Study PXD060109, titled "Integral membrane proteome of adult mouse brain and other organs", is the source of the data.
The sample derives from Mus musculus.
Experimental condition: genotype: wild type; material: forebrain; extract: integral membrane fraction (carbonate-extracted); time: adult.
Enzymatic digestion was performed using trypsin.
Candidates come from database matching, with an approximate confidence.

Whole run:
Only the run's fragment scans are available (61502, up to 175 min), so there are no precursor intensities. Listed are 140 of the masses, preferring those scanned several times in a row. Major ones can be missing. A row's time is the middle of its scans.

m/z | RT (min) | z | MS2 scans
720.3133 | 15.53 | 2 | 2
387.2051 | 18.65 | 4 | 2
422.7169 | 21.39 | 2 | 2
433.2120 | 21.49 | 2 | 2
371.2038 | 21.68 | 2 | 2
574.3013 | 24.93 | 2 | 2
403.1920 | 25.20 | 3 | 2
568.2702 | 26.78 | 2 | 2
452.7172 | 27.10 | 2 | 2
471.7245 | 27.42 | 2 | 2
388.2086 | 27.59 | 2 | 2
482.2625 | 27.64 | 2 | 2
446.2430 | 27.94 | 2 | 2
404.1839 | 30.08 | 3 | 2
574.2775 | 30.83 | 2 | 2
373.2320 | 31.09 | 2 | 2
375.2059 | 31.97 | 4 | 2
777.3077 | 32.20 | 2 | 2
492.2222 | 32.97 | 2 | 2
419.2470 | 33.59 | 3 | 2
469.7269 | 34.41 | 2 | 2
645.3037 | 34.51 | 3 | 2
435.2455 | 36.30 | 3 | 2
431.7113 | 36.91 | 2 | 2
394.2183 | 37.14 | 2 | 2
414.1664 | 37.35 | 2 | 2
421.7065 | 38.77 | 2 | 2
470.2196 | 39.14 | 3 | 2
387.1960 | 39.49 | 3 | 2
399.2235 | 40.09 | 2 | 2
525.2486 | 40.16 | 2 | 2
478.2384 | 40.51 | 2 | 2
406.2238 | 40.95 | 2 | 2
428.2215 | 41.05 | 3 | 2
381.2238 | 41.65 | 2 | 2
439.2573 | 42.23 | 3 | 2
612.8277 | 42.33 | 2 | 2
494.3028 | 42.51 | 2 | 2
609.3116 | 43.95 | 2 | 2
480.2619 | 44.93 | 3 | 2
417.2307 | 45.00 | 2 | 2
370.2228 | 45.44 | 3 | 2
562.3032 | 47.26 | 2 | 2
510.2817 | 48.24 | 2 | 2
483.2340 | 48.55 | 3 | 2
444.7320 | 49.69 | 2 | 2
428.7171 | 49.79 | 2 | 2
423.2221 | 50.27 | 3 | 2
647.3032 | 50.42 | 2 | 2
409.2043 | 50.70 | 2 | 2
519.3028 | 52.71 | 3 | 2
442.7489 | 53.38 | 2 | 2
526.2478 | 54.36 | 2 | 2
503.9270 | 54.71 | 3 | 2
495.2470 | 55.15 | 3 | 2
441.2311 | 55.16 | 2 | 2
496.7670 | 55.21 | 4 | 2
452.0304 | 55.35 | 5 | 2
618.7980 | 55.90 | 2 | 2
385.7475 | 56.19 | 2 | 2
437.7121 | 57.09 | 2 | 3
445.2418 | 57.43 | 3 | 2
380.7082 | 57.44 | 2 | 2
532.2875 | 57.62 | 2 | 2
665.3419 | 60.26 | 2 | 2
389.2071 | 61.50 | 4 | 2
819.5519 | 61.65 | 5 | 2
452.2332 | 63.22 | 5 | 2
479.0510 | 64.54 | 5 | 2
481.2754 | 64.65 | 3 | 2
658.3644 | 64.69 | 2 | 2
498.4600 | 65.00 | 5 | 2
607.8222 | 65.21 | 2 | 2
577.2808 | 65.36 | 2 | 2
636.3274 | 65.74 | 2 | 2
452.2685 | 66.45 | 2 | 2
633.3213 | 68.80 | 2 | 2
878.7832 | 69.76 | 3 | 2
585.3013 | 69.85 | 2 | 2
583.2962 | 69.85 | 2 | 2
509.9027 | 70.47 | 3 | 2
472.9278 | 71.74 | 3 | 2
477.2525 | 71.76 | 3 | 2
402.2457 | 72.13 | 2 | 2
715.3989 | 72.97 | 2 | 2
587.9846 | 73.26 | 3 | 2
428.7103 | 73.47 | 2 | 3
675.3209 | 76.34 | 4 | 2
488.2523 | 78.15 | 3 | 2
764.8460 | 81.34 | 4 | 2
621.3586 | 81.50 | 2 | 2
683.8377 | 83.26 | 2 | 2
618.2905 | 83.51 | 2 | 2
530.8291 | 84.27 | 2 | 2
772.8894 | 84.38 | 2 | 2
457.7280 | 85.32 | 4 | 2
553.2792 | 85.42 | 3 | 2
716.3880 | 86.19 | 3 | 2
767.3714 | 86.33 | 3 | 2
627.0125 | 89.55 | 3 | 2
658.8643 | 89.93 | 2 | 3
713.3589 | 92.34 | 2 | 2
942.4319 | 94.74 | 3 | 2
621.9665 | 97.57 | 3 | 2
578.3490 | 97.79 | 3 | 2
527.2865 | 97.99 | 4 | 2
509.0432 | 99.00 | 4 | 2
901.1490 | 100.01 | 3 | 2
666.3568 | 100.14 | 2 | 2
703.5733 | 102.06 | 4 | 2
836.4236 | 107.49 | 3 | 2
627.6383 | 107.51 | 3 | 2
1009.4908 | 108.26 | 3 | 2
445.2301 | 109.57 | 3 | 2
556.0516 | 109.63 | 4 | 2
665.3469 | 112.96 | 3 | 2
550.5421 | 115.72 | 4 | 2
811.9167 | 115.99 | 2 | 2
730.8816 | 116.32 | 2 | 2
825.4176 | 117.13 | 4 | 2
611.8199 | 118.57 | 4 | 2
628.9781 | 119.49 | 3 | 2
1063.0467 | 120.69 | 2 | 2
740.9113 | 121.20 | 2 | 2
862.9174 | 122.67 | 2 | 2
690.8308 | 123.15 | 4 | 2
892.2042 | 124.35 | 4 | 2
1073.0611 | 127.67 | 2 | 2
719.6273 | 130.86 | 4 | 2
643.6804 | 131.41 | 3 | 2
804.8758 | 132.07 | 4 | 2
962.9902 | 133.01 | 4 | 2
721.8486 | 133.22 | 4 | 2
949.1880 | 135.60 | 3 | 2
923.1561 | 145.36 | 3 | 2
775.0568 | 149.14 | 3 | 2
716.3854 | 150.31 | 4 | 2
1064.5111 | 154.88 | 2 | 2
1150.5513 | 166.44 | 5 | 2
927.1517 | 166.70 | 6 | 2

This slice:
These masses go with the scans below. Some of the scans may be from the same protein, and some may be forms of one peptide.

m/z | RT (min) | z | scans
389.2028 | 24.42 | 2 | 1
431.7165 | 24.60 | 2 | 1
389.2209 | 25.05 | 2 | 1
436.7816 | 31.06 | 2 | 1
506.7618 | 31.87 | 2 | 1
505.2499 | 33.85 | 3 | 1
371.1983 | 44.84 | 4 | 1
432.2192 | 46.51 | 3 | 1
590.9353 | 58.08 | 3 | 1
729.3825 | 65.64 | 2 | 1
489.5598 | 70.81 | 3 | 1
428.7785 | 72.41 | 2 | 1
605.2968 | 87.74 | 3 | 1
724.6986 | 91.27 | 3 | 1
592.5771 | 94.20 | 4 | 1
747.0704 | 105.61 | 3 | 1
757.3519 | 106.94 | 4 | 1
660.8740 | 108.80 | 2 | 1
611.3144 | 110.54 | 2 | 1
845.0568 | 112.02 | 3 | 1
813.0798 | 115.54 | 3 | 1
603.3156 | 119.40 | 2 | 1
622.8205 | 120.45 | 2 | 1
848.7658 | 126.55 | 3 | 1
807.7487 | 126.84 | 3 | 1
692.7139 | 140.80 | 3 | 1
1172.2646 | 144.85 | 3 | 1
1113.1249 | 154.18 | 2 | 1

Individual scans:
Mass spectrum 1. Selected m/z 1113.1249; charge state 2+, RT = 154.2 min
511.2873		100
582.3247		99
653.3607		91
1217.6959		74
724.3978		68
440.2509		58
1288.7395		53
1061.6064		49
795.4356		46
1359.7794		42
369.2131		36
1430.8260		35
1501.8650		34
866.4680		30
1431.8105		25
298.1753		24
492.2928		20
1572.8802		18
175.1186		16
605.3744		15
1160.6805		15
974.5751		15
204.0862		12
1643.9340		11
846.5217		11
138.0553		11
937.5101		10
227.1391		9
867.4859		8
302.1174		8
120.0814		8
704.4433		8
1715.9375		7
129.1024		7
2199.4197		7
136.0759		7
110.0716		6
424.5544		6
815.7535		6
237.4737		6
Annotation:
y1 175.1186
y4 492.2928
y5 605.3744
y6 704.4433
y8 846.5217
y9 974.5751
y10 1061.6064
y11 1160.6805
y12 1217.6959
y13 1288.7395
y14 1359.7794
y15 1430.8260
y16 1501.8650
y17 1572.8802
y18 1643.9340
b2 227.1391
b3 298.1753
b4 369.2131
b5 440.2509
b6 511.2873
b7 582.3247
b8 653.3607
b9 724.3978
b10 795.4356
b11 866.4680
b12 937.5101
b21-18 1715.9375
F immonium 120.0814
Sequence: [Acetyl]-ALAAAAAAAAAAAGVSQAAVLGFLR
Est. probability: 0.99
Other contenders: none
From: Ankyrin repeat domain-containing protein SOWAHA (Sowaha, Q8BLS7)

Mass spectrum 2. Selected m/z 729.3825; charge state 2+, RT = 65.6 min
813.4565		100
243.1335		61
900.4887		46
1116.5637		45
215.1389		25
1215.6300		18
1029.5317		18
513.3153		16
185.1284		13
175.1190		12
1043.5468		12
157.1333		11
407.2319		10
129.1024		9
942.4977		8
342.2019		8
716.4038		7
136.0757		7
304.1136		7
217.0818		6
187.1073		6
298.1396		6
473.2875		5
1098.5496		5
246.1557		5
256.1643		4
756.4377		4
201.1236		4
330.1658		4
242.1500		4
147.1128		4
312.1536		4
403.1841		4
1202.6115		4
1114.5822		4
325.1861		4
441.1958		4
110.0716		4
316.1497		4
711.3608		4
Annotation:
y1 175.1190
y2 246.1557
y4 473.2875
y7 716.4038
y8 813.4565
y8(2+) 407.2319
y9 900.4887
y10 1029.5317
y11 1116.5637
y12 1215.6300
b2 243.1335
b3 342.2019
y11-18 1098.5496
a2 215.1389
int(VS) 187.1073
int(SE) 217.0818
int(EVS-18) 298.1396
int(SES) 304.1136
int(EVS) 316.1497
int(VSES) 403.1841
Sequence: LEVSESPGSVQVAR
Est. probability: 0.99
Other contenders: none
From: Immunoglobulin superfamily member 11 (Igsf11, P0C673)

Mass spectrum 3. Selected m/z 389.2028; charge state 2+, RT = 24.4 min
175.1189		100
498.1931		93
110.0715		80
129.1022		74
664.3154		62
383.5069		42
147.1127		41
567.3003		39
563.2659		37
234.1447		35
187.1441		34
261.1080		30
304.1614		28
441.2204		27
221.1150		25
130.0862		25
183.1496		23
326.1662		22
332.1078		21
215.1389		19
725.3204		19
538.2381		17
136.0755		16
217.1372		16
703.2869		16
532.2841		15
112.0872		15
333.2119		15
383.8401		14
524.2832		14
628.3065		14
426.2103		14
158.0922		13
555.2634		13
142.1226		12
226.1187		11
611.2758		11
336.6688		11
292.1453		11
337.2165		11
Annotation:
y1 147.1127
y2 234.1447
y3 333.2119
y5 563.2659
y6 664.3154
b2 215.1389
y1-18 129.1022
y1-17 130.0862
a2 187.1441
int(TDD) 332.1078
Sequence: LTDDVSK
Est. probability: 0.99
Other contenders: none
From: ATP-dependent translocase ABCB1 (Abcb1a, P21447) (or a close relative)

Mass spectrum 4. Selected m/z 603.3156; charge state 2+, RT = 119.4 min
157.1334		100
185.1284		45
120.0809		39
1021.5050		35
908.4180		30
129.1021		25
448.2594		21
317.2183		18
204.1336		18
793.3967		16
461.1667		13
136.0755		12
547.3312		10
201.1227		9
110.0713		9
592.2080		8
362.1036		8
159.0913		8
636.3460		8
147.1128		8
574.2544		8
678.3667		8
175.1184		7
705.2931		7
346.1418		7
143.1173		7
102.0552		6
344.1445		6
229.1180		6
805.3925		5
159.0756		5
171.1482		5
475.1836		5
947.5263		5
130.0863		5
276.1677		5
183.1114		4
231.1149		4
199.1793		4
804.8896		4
Annotation:
y1 147.1128
y2 204.1336
y3 317.2183
y4 448.2594
y5 547.3312
y6 678.3667
y7 793.3967
y8 908.4180
y9 1021.5050
b2 185.1284
y1-18 129.1021
y1-17 130.0863
a2 157.1334
int(LD-28) 201.1227
int(LD) 229.1180
int(MV) 231.1149
int(LDD) 344.1445
int(DMV) 346.1418
int(DDM) 362.1036
int(DDMV) 461.1667
int(LDDM) 475.1836
Sequence: AILDDMVMLGK
Est. probability: 0.99
Other contenders: none
From: Long-chain-fatty-acid--CoA ligase 6 (Acsl6, Q91WC3)

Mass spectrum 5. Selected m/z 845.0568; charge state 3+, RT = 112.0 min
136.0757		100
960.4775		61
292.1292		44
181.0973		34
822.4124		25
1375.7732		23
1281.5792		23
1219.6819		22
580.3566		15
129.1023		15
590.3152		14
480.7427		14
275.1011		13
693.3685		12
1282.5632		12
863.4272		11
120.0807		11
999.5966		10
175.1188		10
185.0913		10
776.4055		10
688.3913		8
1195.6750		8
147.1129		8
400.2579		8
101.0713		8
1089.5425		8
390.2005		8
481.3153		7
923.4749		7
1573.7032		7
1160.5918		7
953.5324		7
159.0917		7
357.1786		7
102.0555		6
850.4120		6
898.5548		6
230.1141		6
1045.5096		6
Annotation:
y1 147.1129
y3 390.2005
y5 590.3152
y6 776.4055
y7 863.4272
y8 960.4775
y8(2+) 480.7427
y9 1089.5425
b5 693.3685
b6 822.4124
b7 923.4749
b10 1281.5792
b12 1573.7032
y1-18 129.1023
int(PS) 185.0913
int(TQ) 230.1141
int(LQD) 357.1786
Q immonium 101.0713
E immonium 102.0555
F immonium 120.0807
Y immonium 136.0757
W immonium 159.0917
Sequence: FREFLETQDDYEPSWSLQDK
Est. probability: 0.99
Other contenders: none
From: ADP-ribosylation factor GTPase-activating protein 1 (Arfgap1, Q9EPJ9)

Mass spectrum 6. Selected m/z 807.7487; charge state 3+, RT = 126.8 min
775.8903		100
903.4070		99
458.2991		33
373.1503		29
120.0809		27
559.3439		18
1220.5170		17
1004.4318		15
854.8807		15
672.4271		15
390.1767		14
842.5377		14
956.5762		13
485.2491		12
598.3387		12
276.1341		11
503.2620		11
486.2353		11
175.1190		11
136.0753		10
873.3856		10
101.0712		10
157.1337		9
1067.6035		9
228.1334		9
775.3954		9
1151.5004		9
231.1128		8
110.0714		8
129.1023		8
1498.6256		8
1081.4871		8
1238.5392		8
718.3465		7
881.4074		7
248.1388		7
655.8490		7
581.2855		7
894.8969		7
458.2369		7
Annotation:
y4 458.2991
y5 559.3439
y6 672.4271
y8 842.5377
y9 956.5762
b5 598.3387
b7 873.3856
b8 1004.4318
b9 1151.5004
b10 1238.5392
y1-18 129.1023
y10-17 1067.6035
b10-18 1220.5170
a2 157.1337
Q immonium 101.0712
H immonium 110.0714
F immonium 120.0809
Y immonium 136.0753
Sequence: AIYIHC[Carbamidomethyl]DMFSVQNGLLTPTLK
Est. probability: 0.98
Other contenders: none
From: Long-chain-fatty-acid--CoA ligase 6 (Acsl6, Q91WC3)

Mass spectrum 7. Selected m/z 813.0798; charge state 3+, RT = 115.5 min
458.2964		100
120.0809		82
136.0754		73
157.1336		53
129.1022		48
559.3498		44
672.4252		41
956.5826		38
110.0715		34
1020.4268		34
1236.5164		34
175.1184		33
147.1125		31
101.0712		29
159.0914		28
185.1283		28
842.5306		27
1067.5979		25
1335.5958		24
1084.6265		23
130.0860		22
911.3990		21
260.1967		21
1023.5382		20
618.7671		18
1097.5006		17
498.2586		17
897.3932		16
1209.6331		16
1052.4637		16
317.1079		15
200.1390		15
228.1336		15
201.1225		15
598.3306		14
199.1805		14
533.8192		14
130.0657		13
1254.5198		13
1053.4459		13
Against scan 6, the neutral mass is about 15.99 Da heavier. Recurring here: that scan's b5, y4, y5, y6, y8 and y9. Moved by the same mass: scan 6's b8 to 1020.4268, b10 to 1254.5198.
Annotation:
y1 147.1125
y2 260.1967
y4 458.2964
y5 559.3498
y6 672.4252
y8 842.5306
y9 956.5826
y10 1084.6265
b2 185.1283
b5 598.3306
b8 1020.4268
b10 1254.5198
y1-18 129.1022
y1-17 130.0860
y10-17 1067.5979
y10-18(2+) 533.8192
b10-18 1236.5164
b10-18(2+) 618.7671
b11-18 1335.5958
a2 157.1336
int(VQ-28) 200.1390
int(VQ) 228.1336
Q immonium 101.0712
H immonium 110.0715
F immonium 120.0809
Y immonium 136.0754
Sequence: AIYIHC[Carbamidomethyl]DM[Oxidation]FSVQNGLLTPTLK
Est. probability: 0.99
Other contenders: none
From: Long-chain-fatty-acid--CoA ligase 6 (Acsl6, Q91WC3)

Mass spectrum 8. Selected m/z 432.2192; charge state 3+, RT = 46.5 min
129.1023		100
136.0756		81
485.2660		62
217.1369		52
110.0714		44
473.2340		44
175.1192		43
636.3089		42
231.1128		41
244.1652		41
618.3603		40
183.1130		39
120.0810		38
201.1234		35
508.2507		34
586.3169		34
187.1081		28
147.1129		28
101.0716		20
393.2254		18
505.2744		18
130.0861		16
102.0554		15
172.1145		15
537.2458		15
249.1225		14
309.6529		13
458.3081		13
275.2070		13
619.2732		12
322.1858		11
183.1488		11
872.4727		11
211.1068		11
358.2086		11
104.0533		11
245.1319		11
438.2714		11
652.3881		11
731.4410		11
Annotation:
y1 147.1129
y2 275.2070
y3 438.2714
y1-18 129.1023
y1-17 130.0861
a2 187.1081
H immonium 110.0714
Y immonium 136.0756
Sequence: DVHNLDYYKK
Est. probability: 0.90
Other contenders: none
From: Fibroblast growth factor receptor 3 (Fgfr3, Q61851)

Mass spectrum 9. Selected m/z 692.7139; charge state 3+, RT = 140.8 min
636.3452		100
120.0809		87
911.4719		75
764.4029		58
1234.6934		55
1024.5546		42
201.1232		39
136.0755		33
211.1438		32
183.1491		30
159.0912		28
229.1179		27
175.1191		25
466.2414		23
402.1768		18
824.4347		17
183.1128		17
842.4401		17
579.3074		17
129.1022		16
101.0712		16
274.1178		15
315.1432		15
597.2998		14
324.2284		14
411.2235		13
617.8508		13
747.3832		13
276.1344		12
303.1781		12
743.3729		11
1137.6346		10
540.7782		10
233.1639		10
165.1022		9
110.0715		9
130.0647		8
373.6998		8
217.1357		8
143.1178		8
Annotation:
y1 175.1191
y2 303.1781
y3 466.2414
y5 636.3452
y6 764.4029
y7 911.4719
y8 1024.5546
y9 1137.6346
y10 1234.6934
y10(2+) 617.8508
b2 229.1179
b6 743.3729
b7 842.4401
y6-17 747.3832
b4-18 411.2235
b5-18 597.2998
b7-18 824.4347
a2 201.1232
int(PL-28) 183.1491
int(PL) 211.1438
int(SW) 274.1178
int(FQ) 276.1344
int(WQ) 315.1432
int(PLL) 324.2284
int(SWQ) 402.1768
Q immonium 101.0712
F immonium 120.0809
Y immonium 136.0755
W immonium 159.0912
Sequence: EVLSWQVPLLFQGLYQR
Est. probability: 0.99
Other contenders: none
From: SID1 transmembrane family member 1 (Sidt1, Q6AXF6)

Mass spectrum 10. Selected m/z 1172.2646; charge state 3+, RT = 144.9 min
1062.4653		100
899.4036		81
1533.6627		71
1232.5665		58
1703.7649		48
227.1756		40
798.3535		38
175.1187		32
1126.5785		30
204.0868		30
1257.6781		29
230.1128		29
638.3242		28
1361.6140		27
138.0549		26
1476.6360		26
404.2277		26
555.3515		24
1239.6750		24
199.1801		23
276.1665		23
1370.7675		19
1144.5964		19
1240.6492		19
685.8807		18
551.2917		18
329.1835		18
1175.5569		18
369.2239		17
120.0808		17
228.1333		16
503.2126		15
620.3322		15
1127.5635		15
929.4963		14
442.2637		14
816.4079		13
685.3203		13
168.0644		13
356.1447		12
Annotation:
y1 175.1187
y2 276.1665
y3 404.2277
y4 551.2917
y5 638.3242
y6 798.3535
y7 899.4036
y8 1062.4653
y9 1175.5569
y10 1232.5665
y11 1361.6140
y12 1476.6360
y13 1533.6627
y15 1703.7649
b2 227.1756
b5 555.3515
b10 1144.5964
b11 1257.6781
b12 1370.7675
b10-18 1126.5785
b10-17 1127.5635
b11-18 1239.6750
b11-17 1240.6492
a2 199.1801
int(IN) 228.1333
int(TQ) 230.1128
int(INT) 329.1835
int(PEE) 356.1447
int(LINT) 442.2637
int(PEEF) 503.2126
F immonium 120.0808
Sequence: LLINTPEEFSILITQVGLGDEGLYTC[Carbamidomethyl]SFQTR
Est. probability: 0.99
Other contenders: none
From: IgLON family member 5 (Iglon5, Q8HW98)

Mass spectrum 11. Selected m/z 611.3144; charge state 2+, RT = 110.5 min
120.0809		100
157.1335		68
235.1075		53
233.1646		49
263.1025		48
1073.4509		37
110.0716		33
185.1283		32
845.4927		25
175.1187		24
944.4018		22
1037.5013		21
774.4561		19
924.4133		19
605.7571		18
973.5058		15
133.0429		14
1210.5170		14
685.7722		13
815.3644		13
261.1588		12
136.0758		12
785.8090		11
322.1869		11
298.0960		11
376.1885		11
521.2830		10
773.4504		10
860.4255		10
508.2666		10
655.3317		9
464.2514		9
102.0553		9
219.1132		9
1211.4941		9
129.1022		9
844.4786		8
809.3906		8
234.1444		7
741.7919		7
Compared with scan 4, the neutral mass is about 16.00 Da heavier. Recurring here: scan 4's b2. Shifted by that mass: that scan's y4 to 464.2514, y7 to 809.3906, y8 to 924.4133, y9 to 1037.5013.
Annotation:
y4 464.2514
y7 809.3906
y8 924.4133
y9 1037.5013
b2 185.1283
y1-18 129.1022
y9-64 973.5058
a2 157.1335
Sequence: AILDDMVM[Oxidation]LGK
Est. probability: 0.85
Other contenders: none of these, probability 0.15
From: Long-chain-fatty-acid--CoA ligase 6 (Acsl6, Q91WC3)
Likely interfering peptide: LFAEC[Carbamidomethyl]HEEC[Carbamidomethyl]FWFR (3+, m/z 610.93): y1 175.1187, b2 261.1588, y2 322.1869, y3 508.2666, y4 655.3317, y5 815.3644, y6 944.4018, y7 1073.4509, y8 1210.5170

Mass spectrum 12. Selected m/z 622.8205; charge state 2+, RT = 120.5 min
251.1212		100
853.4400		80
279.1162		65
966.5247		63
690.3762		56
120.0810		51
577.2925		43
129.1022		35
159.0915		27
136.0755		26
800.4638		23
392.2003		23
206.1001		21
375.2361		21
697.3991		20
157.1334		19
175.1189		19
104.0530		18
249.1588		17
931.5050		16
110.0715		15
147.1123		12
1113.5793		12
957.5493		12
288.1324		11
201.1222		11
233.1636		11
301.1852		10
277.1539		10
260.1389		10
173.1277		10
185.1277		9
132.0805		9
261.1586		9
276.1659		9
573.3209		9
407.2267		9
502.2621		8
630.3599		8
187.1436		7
Annotation:
y1 175.1189
y3 375.2361
y5 577.2925
y6 690.3762
y7 853.4400
y8 966.5247
b2 279.1162
b3 392.2003
a2 251.1212
int(LS-28) 173.1277
int(LS) 201.1222
int(FL-28) 233.1636
int(LY-28) 249.1588
int(FL) 261.1586
int(LY) 277.1539
M immonium 104.0530
F immonium 120.0810
Y immonium 136.0755
Sequence: MFLYLSDLSR
Est. probability: 0.99
Other contenders: none
From: SID1 transmembrane family member 1 (Sidt1, Q6AXF6)

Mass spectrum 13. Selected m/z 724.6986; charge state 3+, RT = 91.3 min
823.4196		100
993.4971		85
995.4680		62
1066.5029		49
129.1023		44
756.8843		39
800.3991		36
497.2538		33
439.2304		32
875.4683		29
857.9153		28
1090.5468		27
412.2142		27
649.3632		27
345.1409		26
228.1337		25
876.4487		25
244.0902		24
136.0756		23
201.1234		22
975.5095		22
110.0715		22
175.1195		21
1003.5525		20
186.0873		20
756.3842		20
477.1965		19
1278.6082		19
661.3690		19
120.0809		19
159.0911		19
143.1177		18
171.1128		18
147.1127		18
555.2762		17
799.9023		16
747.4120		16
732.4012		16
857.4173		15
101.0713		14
Annotation:
y1 147.1127
y7 823.4196
y7(2+) 412.2142
y9 995.4680
y10 1066.5029
b2 201.1234
b4 439.2304
b6 649.3632
b9 993.4971
b9(2+) 497.2538
y1-18 129.1023
b7-18 732.4012
int(TQD) 345.1409
int(PSYE) 477.1965
int(PLTQD) 555.2762
Q immonium 101.0713
H immonium 110.0715
Y immonium 136.0756
Sequence: SLHTPLTQDIAGDPSYEISK
Est. probability: 0.90
Other contenders: none
From: Protocadherin 7 (Pcdh7, A0A0A6YY83)

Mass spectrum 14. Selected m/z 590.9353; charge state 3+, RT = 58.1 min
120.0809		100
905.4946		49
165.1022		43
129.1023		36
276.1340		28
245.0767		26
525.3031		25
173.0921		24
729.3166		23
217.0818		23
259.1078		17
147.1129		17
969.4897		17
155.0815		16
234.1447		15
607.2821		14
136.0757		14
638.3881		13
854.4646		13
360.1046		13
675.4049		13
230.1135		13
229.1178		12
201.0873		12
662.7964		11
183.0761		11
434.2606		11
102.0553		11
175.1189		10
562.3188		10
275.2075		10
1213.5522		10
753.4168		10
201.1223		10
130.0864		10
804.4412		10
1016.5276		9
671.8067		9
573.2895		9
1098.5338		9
Annotation:
y1 147.1129
y2 275.2075
y4 525.3031
y5 638.3881
y6 753.4168
y7 854.4646
y8 969.4897
y9 1098.5338
y10 1213.5522
y10(2+) 607.2821
y11(2+) 671.8067
y12(2+) 729.3166
b2 201.0873
y1-18 129.1023
y1-17 130.0864
y11-18(2+) 662.7964
b2-18 183.0761
a1 102.0553
a2 173.0921
int(DED) 360.1046
Y immonium 136.0757
Sequence: EALDEDEDTDISYKK
Est. probability: 0.99
Other contenders: none
From: Sodium/bile acid cotransporter 4 (Slc10a4, Q3UEZ8)

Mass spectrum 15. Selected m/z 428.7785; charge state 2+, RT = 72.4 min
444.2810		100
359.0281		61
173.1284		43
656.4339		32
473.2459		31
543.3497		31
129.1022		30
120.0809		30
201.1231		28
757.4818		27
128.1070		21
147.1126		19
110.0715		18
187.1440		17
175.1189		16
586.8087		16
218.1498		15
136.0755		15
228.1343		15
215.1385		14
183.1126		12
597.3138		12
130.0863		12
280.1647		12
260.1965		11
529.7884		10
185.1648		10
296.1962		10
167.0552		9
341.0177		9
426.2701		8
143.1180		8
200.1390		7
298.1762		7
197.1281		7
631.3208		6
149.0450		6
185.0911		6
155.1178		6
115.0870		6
Annotation:
y1 147.1126
y2 260.1965
y4 444.2810
y5 543.3497
y6 656.4339
y7 757.4818
b2 201.1231
y1-18 129.1022
y1-17 130.0863
y4-18 426.2701
b2-18 183.1126
b3-18 296.1962
a2 173.1284
int(PS) 185.0911
int(TI-28) 187.1440
int(VP) 197.1281
int(TI) 215.1385
int(PSI-18) 280.1647
int(PSI) 298.1762
Sequence: VTIVPSIK
Est. probability: 0.99
Other contenders: none
From: SID1 transmembrane family member 1 (Sidt1, Q6AXF6)

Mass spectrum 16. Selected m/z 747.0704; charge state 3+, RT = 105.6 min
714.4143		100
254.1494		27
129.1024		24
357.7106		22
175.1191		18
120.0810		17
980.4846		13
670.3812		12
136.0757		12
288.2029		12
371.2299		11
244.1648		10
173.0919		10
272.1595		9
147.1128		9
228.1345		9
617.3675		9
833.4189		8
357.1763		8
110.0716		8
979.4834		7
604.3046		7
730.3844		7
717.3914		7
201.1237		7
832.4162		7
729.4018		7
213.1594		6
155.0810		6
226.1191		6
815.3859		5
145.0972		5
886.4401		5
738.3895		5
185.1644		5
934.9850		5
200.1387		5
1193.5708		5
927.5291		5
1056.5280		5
Annotation:
y1 175.1191
y2 288.2029
y5 617.3675
y6 714.4143
y6(2+) 357.7106
y8 927.5291
y16(2+) 934.9850
b2 173.0919
b3 272.1595
b4 371.2299
b2-18 155.0810
b3-18 254.1494
a2 145.0972
a3 244.1648
int(VL-28) 185.1644
int(LN-28) 200.1387
int(TV) 201.1237
int(VL) 213.1594
int(LN) 228.1345
Sequence: ATVVLNIKDENDNVPSIEIR
Est. probability: 0.90
Other contenders: none
From: Protocadherin 7 (Pcdh7, A0A0A6YY83)

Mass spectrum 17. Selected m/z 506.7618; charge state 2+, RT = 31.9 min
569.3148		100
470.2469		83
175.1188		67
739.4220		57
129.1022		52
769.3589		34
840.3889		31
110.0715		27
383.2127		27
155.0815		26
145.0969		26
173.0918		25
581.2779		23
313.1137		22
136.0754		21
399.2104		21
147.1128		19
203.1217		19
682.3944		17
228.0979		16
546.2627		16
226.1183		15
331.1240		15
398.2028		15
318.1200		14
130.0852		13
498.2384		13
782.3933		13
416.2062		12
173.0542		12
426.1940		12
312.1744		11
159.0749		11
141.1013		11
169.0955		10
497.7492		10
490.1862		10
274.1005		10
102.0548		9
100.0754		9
Annotation:
y1 175.1188
y2 312.1744
y3 399.2104
y4 470.2469
y5 569.3148
y6 682.3944
y7 739.4220
b2 173.0542
b3 274.1005
b4 331.1240
b4-18 313.1137
b5-18 426.1940
precursor-18(2+) 497.7492
int(GT) 159.0749
H immonium 110.0715
Sequence: DGTGLVASHR
Est. probability: 0.99
Other contenders: none
From: Fibroblast growth factor receptor 3 (Fgfr3, Q61851)

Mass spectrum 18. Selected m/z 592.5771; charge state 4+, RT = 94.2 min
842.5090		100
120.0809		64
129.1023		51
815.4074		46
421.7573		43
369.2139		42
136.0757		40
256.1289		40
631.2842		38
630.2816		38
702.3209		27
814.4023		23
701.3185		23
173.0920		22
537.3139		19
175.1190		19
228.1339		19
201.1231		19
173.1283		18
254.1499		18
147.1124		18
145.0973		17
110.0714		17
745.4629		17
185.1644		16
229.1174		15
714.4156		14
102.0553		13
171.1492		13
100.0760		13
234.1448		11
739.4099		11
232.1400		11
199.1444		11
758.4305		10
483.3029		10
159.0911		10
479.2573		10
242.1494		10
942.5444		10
Compared with scan 16, this peptide measures about 128.09 Da heavier. Shared peaks include scan 16's b2. Moved by the same mass, divided by the ion's charge: that scan's y5 to 745.4629 (y6 here), y6 to 842.5090 (y7 here), y6(2+) to 421.7573 (y7(2+) here).
Annotation:
y1 147.1124
y6 745.4629
y7 842.5090
y7(2+) 421.7573
b2 173.0920
y1-18 129.1023
b3-18 254.1499
a2 145.0973
E immonium 102.0553
Sequence: ATVVLNIKDENDNVPSIEIRK
Est. probability: 0.60
Other contenders: none of these, probability 0.40
From: Protocadherin 7 (Pcdh7, A0A0A6YY83), if the peptide is right

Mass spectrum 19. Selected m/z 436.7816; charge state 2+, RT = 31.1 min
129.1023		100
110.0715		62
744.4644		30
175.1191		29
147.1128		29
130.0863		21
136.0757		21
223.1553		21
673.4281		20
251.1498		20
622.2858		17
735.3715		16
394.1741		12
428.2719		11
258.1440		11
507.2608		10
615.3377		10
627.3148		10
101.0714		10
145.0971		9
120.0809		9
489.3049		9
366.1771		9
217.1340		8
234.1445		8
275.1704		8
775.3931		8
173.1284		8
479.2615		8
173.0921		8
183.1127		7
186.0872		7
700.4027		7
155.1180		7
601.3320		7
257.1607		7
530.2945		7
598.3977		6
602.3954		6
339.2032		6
Annotation:
y1 147.1128
y2 275.1704
y4 489.3049
y5 602.3954
y6 673.4281
y7 744.4644
b6 598.3977
y1-18 129.1023
y1-17 130.0863
y2-18 257.1607
y2-17 258.1440
b2-17 183.1127
precursor-17(2+) 428.2719
Q immonium 101.0714
Sequence: KAAITLQK
Est. probability: 0.99
Other contenders: none
From: SID1 transmembrane family member 1 (Sidt1, Q6AXF6)

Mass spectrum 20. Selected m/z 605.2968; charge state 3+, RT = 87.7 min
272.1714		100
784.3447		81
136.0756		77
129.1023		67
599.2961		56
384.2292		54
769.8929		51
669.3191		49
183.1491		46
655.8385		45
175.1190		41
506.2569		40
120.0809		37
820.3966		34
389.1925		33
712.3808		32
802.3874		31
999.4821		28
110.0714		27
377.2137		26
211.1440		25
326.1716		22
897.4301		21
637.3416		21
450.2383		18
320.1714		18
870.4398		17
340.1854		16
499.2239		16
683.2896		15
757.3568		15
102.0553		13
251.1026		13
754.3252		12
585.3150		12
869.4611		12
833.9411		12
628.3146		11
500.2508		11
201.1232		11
Annotation:
y1 175.1190
y3 377.2137
y4 506.2569
y5 669.3191
y6 784.3447
y7 897.4301
b7 820.3966
b7-18 802.3874
precursor-18(3+) 599.2961
int(PL-28) 183.1491
int(PL) 211.1440
int(PLD) 326.1716
E immonium 102.0553
H immonium 110.0714
F immonium 120.0809
Y immonium 136.0756
Sequence: YFLHTSAPLDYETTR
Est. probability: 0.99
Other contenders: none
From: Protocadherin 7 (Pcdh7, A0A0A6YY83)

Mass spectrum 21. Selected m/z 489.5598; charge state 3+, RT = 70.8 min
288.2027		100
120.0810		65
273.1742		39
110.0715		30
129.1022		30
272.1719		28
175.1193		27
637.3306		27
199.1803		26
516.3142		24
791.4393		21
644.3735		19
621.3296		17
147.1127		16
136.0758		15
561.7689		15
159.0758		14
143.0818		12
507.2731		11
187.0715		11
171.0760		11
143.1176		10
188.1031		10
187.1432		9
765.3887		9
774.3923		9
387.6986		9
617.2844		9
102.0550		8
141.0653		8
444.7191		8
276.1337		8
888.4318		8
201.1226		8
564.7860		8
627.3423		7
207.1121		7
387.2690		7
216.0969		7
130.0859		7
Annotation:
y1 175.1193
y2 288.2027
y5 637.3306
y6 774.3923
y6(2+) 387.6986
y7 888.4318
y7(2+) 444.7191
y9(2+) 561.7689
b2 216.0969
y10-18(2+) 617.2844
a2 188.1031
E immonium 102.0550
H immonium 110.0715
F immonium 120.0810
Sequence: NTESFNHFSDLR
Est. probability: 0.99
Other contenders: none
From: Immunoglobulin superfamily member 11 (Igsf11, P0C673)

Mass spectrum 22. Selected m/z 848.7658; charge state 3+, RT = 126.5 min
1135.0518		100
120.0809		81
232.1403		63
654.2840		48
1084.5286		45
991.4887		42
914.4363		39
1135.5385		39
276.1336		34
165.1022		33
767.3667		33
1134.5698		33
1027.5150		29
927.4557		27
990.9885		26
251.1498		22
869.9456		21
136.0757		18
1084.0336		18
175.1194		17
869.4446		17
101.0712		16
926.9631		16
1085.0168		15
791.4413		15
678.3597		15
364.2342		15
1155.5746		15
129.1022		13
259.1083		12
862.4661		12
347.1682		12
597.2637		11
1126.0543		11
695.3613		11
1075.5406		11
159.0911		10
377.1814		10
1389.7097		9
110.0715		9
Annotation:
y1 175.1194
y2 232.1403
y3 347.1682
y5 597.2637
y6 654.2840
y7 767.3667
y8 914.4363
y9 1027.5150
y10 1155.5746
y17(2+) 991.4887
b2 251.1498
b3 364.2342
b6 678.3597
b7 791.4413
b12 1389.7097
b12(2+) 695.3613
Q immonium 101.0712
H immonium 110.0715
F immonium 120.0809
Y immonium 136.0757
Sequence: LHIAQDINQENLQLFLGSYN[Deamidated]GR
Est. probability: 0.99
Other contenders: none
From: Protein NDRG3 (Ndrg3, Q9QYF9)

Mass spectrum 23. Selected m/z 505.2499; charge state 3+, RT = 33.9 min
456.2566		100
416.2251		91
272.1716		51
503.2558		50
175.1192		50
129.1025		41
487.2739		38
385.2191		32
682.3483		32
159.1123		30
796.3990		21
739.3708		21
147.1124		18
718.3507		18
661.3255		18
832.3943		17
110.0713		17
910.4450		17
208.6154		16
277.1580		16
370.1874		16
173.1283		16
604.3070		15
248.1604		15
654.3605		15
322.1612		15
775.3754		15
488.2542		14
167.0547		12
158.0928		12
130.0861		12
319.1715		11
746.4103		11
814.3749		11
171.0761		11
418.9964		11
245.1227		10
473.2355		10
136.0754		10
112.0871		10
Annotation:
y1 175.1192
y3 319.1715
y4 416.2251
y4(2+) 208.6154
y5 503.2558
y6 604.3070
y7 661.3255
y8 718.3507
y9 775.3754
y10 832.3943
b3 385.2191
b4 456.2566
b5(2+) 277.1580
b6 682.3483
b7 739.3708
b7(2+) 370.1874
b8 796.3990
b10 910.4450
y1-17 158.0928
y7-18(2+) 322.1612
y10-18 814.3749
a6 654.3605
R-17 immonium 112.0871
Sequence: RLDAPEGGGGTSPSGR
Est. probability: 0.99
Other contenders: none
From: Protocadherin 7 (Pcdh7, A0A0A6YY83)

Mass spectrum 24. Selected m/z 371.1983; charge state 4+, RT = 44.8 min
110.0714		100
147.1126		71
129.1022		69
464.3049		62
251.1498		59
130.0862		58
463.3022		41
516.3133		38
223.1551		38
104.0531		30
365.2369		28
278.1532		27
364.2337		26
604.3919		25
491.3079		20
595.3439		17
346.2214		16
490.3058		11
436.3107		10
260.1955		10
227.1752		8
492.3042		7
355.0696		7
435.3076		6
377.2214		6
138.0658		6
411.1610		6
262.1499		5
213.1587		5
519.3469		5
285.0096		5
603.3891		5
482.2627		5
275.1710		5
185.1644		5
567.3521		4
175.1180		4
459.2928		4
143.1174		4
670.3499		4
Annotation: none made
Sequence: unknown

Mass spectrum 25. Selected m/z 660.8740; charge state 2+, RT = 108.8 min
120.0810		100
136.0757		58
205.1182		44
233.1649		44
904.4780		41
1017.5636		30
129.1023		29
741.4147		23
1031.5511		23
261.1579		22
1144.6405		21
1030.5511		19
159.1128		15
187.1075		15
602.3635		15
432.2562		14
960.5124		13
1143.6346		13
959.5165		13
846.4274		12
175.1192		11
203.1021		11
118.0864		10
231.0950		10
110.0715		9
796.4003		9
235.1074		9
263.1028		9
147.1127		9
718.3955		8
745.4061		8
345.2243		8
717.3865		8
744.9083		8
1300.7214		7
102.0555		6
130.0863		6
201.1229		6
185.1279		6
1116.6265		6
Annotation:
y1 118.0864
y2 205.1182
b6 741.4147
b7 904.4780
b8 1017.5636
b9 1116.6265
y2-18 187.1075
E immonium 102.0555
Y immonium 136.0757
Sequence: KQIEELYLVSV
Est. probability: 0.99
Other contenders: none
From: Long-chain-fatty-acid--CoA ligase 6 (Acsl6, Q91WC3)

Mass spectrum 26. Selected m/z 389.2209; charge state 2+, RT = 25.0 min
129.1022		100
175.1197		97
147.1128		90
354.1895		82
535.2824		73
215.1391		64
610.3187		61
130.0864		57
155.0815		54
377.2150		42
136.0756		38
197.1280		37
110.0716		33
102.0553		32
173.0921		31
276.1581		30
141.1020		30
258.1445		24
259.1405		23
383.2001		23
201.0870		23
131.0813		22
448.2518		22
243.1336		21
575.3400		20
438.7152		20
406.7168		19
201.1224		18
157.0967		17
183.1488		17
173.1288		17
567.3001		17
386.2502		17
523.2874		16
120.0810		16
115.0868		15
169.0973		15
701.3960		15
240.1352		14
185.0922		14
Annotation:
y1 147.1128
y2 276.1581
y5 575.3400
y1-18 129.1022
y1-17 130.0864
y2-18 258.1445
b2-18 185.0922
E immonium 102.0553
Sequence: TTVTVEK
Est. probability: 0.95
Other contenders: none
From: a variant or close relative of C2 domain-containing protein 5 (C2cd5, Q7TPS5)

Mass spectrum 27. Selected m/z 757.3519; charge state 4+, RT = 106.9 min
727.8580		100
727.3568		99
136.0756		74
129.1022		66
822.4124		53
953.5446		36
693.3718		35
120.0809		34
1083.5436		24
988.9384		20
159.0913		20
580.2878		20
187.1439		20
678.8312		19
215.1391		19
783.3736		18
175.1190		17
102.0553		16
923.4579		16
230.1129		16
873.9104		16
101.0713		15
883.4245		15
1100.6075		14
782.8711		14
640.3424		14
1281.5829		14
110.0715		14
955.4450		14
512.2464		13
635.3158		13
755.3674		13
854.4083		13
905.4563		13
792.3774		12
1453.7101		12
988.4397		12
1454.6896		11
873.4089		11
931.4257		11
Against scan 5, this peptide measures about 493.23 Da heavier. The peaks in common include scan 5's b5, b6, b7 and b10. Moved by the same mass, divided by the ion's charge: scan 5's y1 to 640.3424 (y5 here), y3 to 883.4245 (y7 here), y5 to 1083.5436 (y9 here), y8 to 1453.7101 (y12 here), y8(2+) to 727.3568 (y12(2+) here).
Annotation:
y1 175.1190
y4 512.2464
y5 640.3424
y6 755.3674
y7 883.4245
y9 1083.5436
y10(2+) 635.3158
y11(2+) 678.8312
y12 1453.7101
y12(2+) 727.3568
y14(2+) 873.4089
y16(2+) 988.4397
b4 580.2878
b5 693.3718
b6 822.4124
b7 923.4579
b10 1281.5829
y13-18(2+) 782.8711
y13-17(2+) 783.3736
b7-18 905.4563
int(TQ) 230.1129
Q immonium 101.0713
E immonium 102.0553
F immonium 120.0809
Y immonium 136.0756
W immonium 159.0913
y12(2+) M+1 727.8580
y14(2+) M+1 873.9104
y16(2+) M+1 988.9384
Sequence: FREFLETQDDYEPSWSLQDKYSSR
Est. probability: 0.99
Other contenders: none
From: ADP-ribosylation factor GTPase-activating protein 1 (Arfgap1, Q9EPJ9)

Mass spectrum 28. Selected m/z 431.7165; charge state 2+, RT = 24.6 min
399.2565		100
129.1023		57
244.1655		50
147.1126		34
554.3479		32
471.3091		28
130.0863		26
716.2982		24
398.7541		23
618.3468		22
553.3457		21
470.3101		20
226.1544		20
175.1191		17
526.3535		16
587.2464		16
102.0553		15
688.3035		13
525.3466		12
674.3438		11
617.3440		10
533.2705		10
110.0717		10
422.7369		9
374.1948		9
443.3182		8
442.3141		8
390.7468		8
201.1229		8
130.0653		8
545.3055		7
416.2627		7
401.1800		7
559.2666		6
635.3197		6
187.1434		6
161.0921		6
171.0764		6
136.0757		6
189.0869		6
Annotation:
y1 175.1191
y4 416.2627
y5 545.3055
y6 674.3438
b2 189.0869
b2-18 171.0764
a2 161.0921
E immonium 102.0553
Sequence: STEEGIAR
Est. probability: 0.85
Other contenders: none of these, probability 0.15
From: Glutamate receptor ionotropic, kainate 4 (Grik4, Q8BMF5) (or a close relative)

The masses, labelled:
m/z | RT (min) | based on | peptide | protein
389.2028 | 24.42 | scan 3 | LTDDVSK | Abcb1a (or a close relative)
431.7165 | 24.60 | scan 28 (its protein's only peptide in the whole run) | STEEGIAR | Grik4 (or a close relative) (rests on one peptide)
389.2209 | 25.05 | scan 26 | TTVTVEK | a variant or close relative of C2cd5
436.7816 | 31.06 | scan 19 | KAAITLQK | Sidt1
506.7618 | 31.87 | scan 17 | DGTGLVASHR | Fgfr3
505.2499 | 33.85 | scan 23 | RLDAPEGGGGTSPSGR | Pcdh7
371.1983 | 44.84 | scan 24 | unknown | -
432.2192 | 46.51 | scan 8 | DVHNLDYYKK | Fgfr3
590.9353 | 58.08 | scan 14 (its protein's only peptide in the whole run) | EALDEDEDTDISYKK | Slc10a4 (rests on one peptide)
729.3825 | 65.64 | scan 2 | LEVSESPGSVQVAR | Igsf11
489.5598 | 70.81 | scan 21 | NTESFNHFSDLR | Igsf11
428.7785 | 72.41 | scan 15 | VTIVPSIK | Sidt1
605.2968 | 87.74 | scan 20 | YFLHTSAPLDYETTR | Pcdh7
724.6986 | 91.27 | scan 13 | SLHTPLTQDIAGDPSYEISK | Pcdh7
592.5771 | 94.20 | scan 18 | ATVVLNIKDENDNVPSIEIRK (uncertain) | Pcdh7, if the peptide is right
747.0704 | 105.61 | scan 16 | ATVVLNIKDENDNVPSIEIR | Pcdh7
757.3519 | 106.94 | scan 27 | FREFLETQDDYEPSWSLQDKYSSR | Arfgap1
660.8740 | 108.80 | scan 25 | KQIEELYLVSV | Acsl6
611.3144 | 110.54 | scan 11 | AILDDMVM[Oxidation]LGK | Acsl6
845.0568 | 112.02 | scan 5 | FREFLETQDDYEPSWSLQDK | Arfgap1
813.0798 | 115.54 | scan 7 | AIYIHC[Carbamidomethyl]DM[Oxidation]FSVQNGLLTPTLK | Acsl6
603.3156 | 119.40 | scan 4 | AILDDMVMLGK | Acsl6
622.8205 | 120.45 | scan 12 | MFLYLSDLSR | Sidt1
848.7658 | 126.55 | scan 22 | LHIAQDINQENLQLFLGSYN[Deamidated]GR | Ndrg3
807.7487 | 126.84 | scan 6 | AIYIHC[Carbamidomethyl]DMFSVQNGLLTPTLK | Acsl6
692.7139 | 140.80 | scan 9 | EVLSWQVPLLFQGLYQR | Sidt1
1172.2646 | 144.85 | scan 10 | LLINTPEEFSILITQVGLGDEGLYTC[Carbamidomethyl]SFQTR | Iglon5
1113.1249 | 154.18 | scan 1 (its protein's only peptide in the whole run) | [Acetyl]-ALAAAAAAAAAAAGVSQAAVLGFLR | Sowaha (rests on one peptide)

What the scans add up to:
- Scans 2 and 21: 2 peptides of Immunoglobulin superfamily member 11 (Igsf11, P0C673). These scans cover residues 23-36 and 331-342 of its 428 residues.
- Scans 4, 6, 7, 11 and 25: 3 peptides of Long-chain-fatty-acid--CoA ligase 6 (Acsl6, Q91WC3). These scans cover residues 633-643, 655-675 and 687-697 of its 697 residues.
- Scans 5 and 27: 2 peptides of ADP-ribosylation factor GTPase-activating protein 1 (Arfgap1, Q9EPJ9). These scans cover residues 83-106 of its 414 residues.
- Scans 8 and 17: 2 peptides of Fibroblast growth factor receptor 3 (Fgfr3, Q61851). These scans cover residues 75-84 and 635-644 of its 801 residues.
- Scans 9, 12, 15 and 19: 4 peptides of SID1 transmembrane family member 1 (Sidt1, Q6AXF6). These scans cover residues 102-118, 243-250, 295-302 and 422-431 of its 827 residues.
- Scans 13, 16, 20 and 23: 4 peptides of Protocadherin 7 (Pcdh7, A0A0A6YY83). These scans cover residues 225-240, 399-418, 485-499 and 856-875 of its 1255 residues. Scan 18 may belong here too.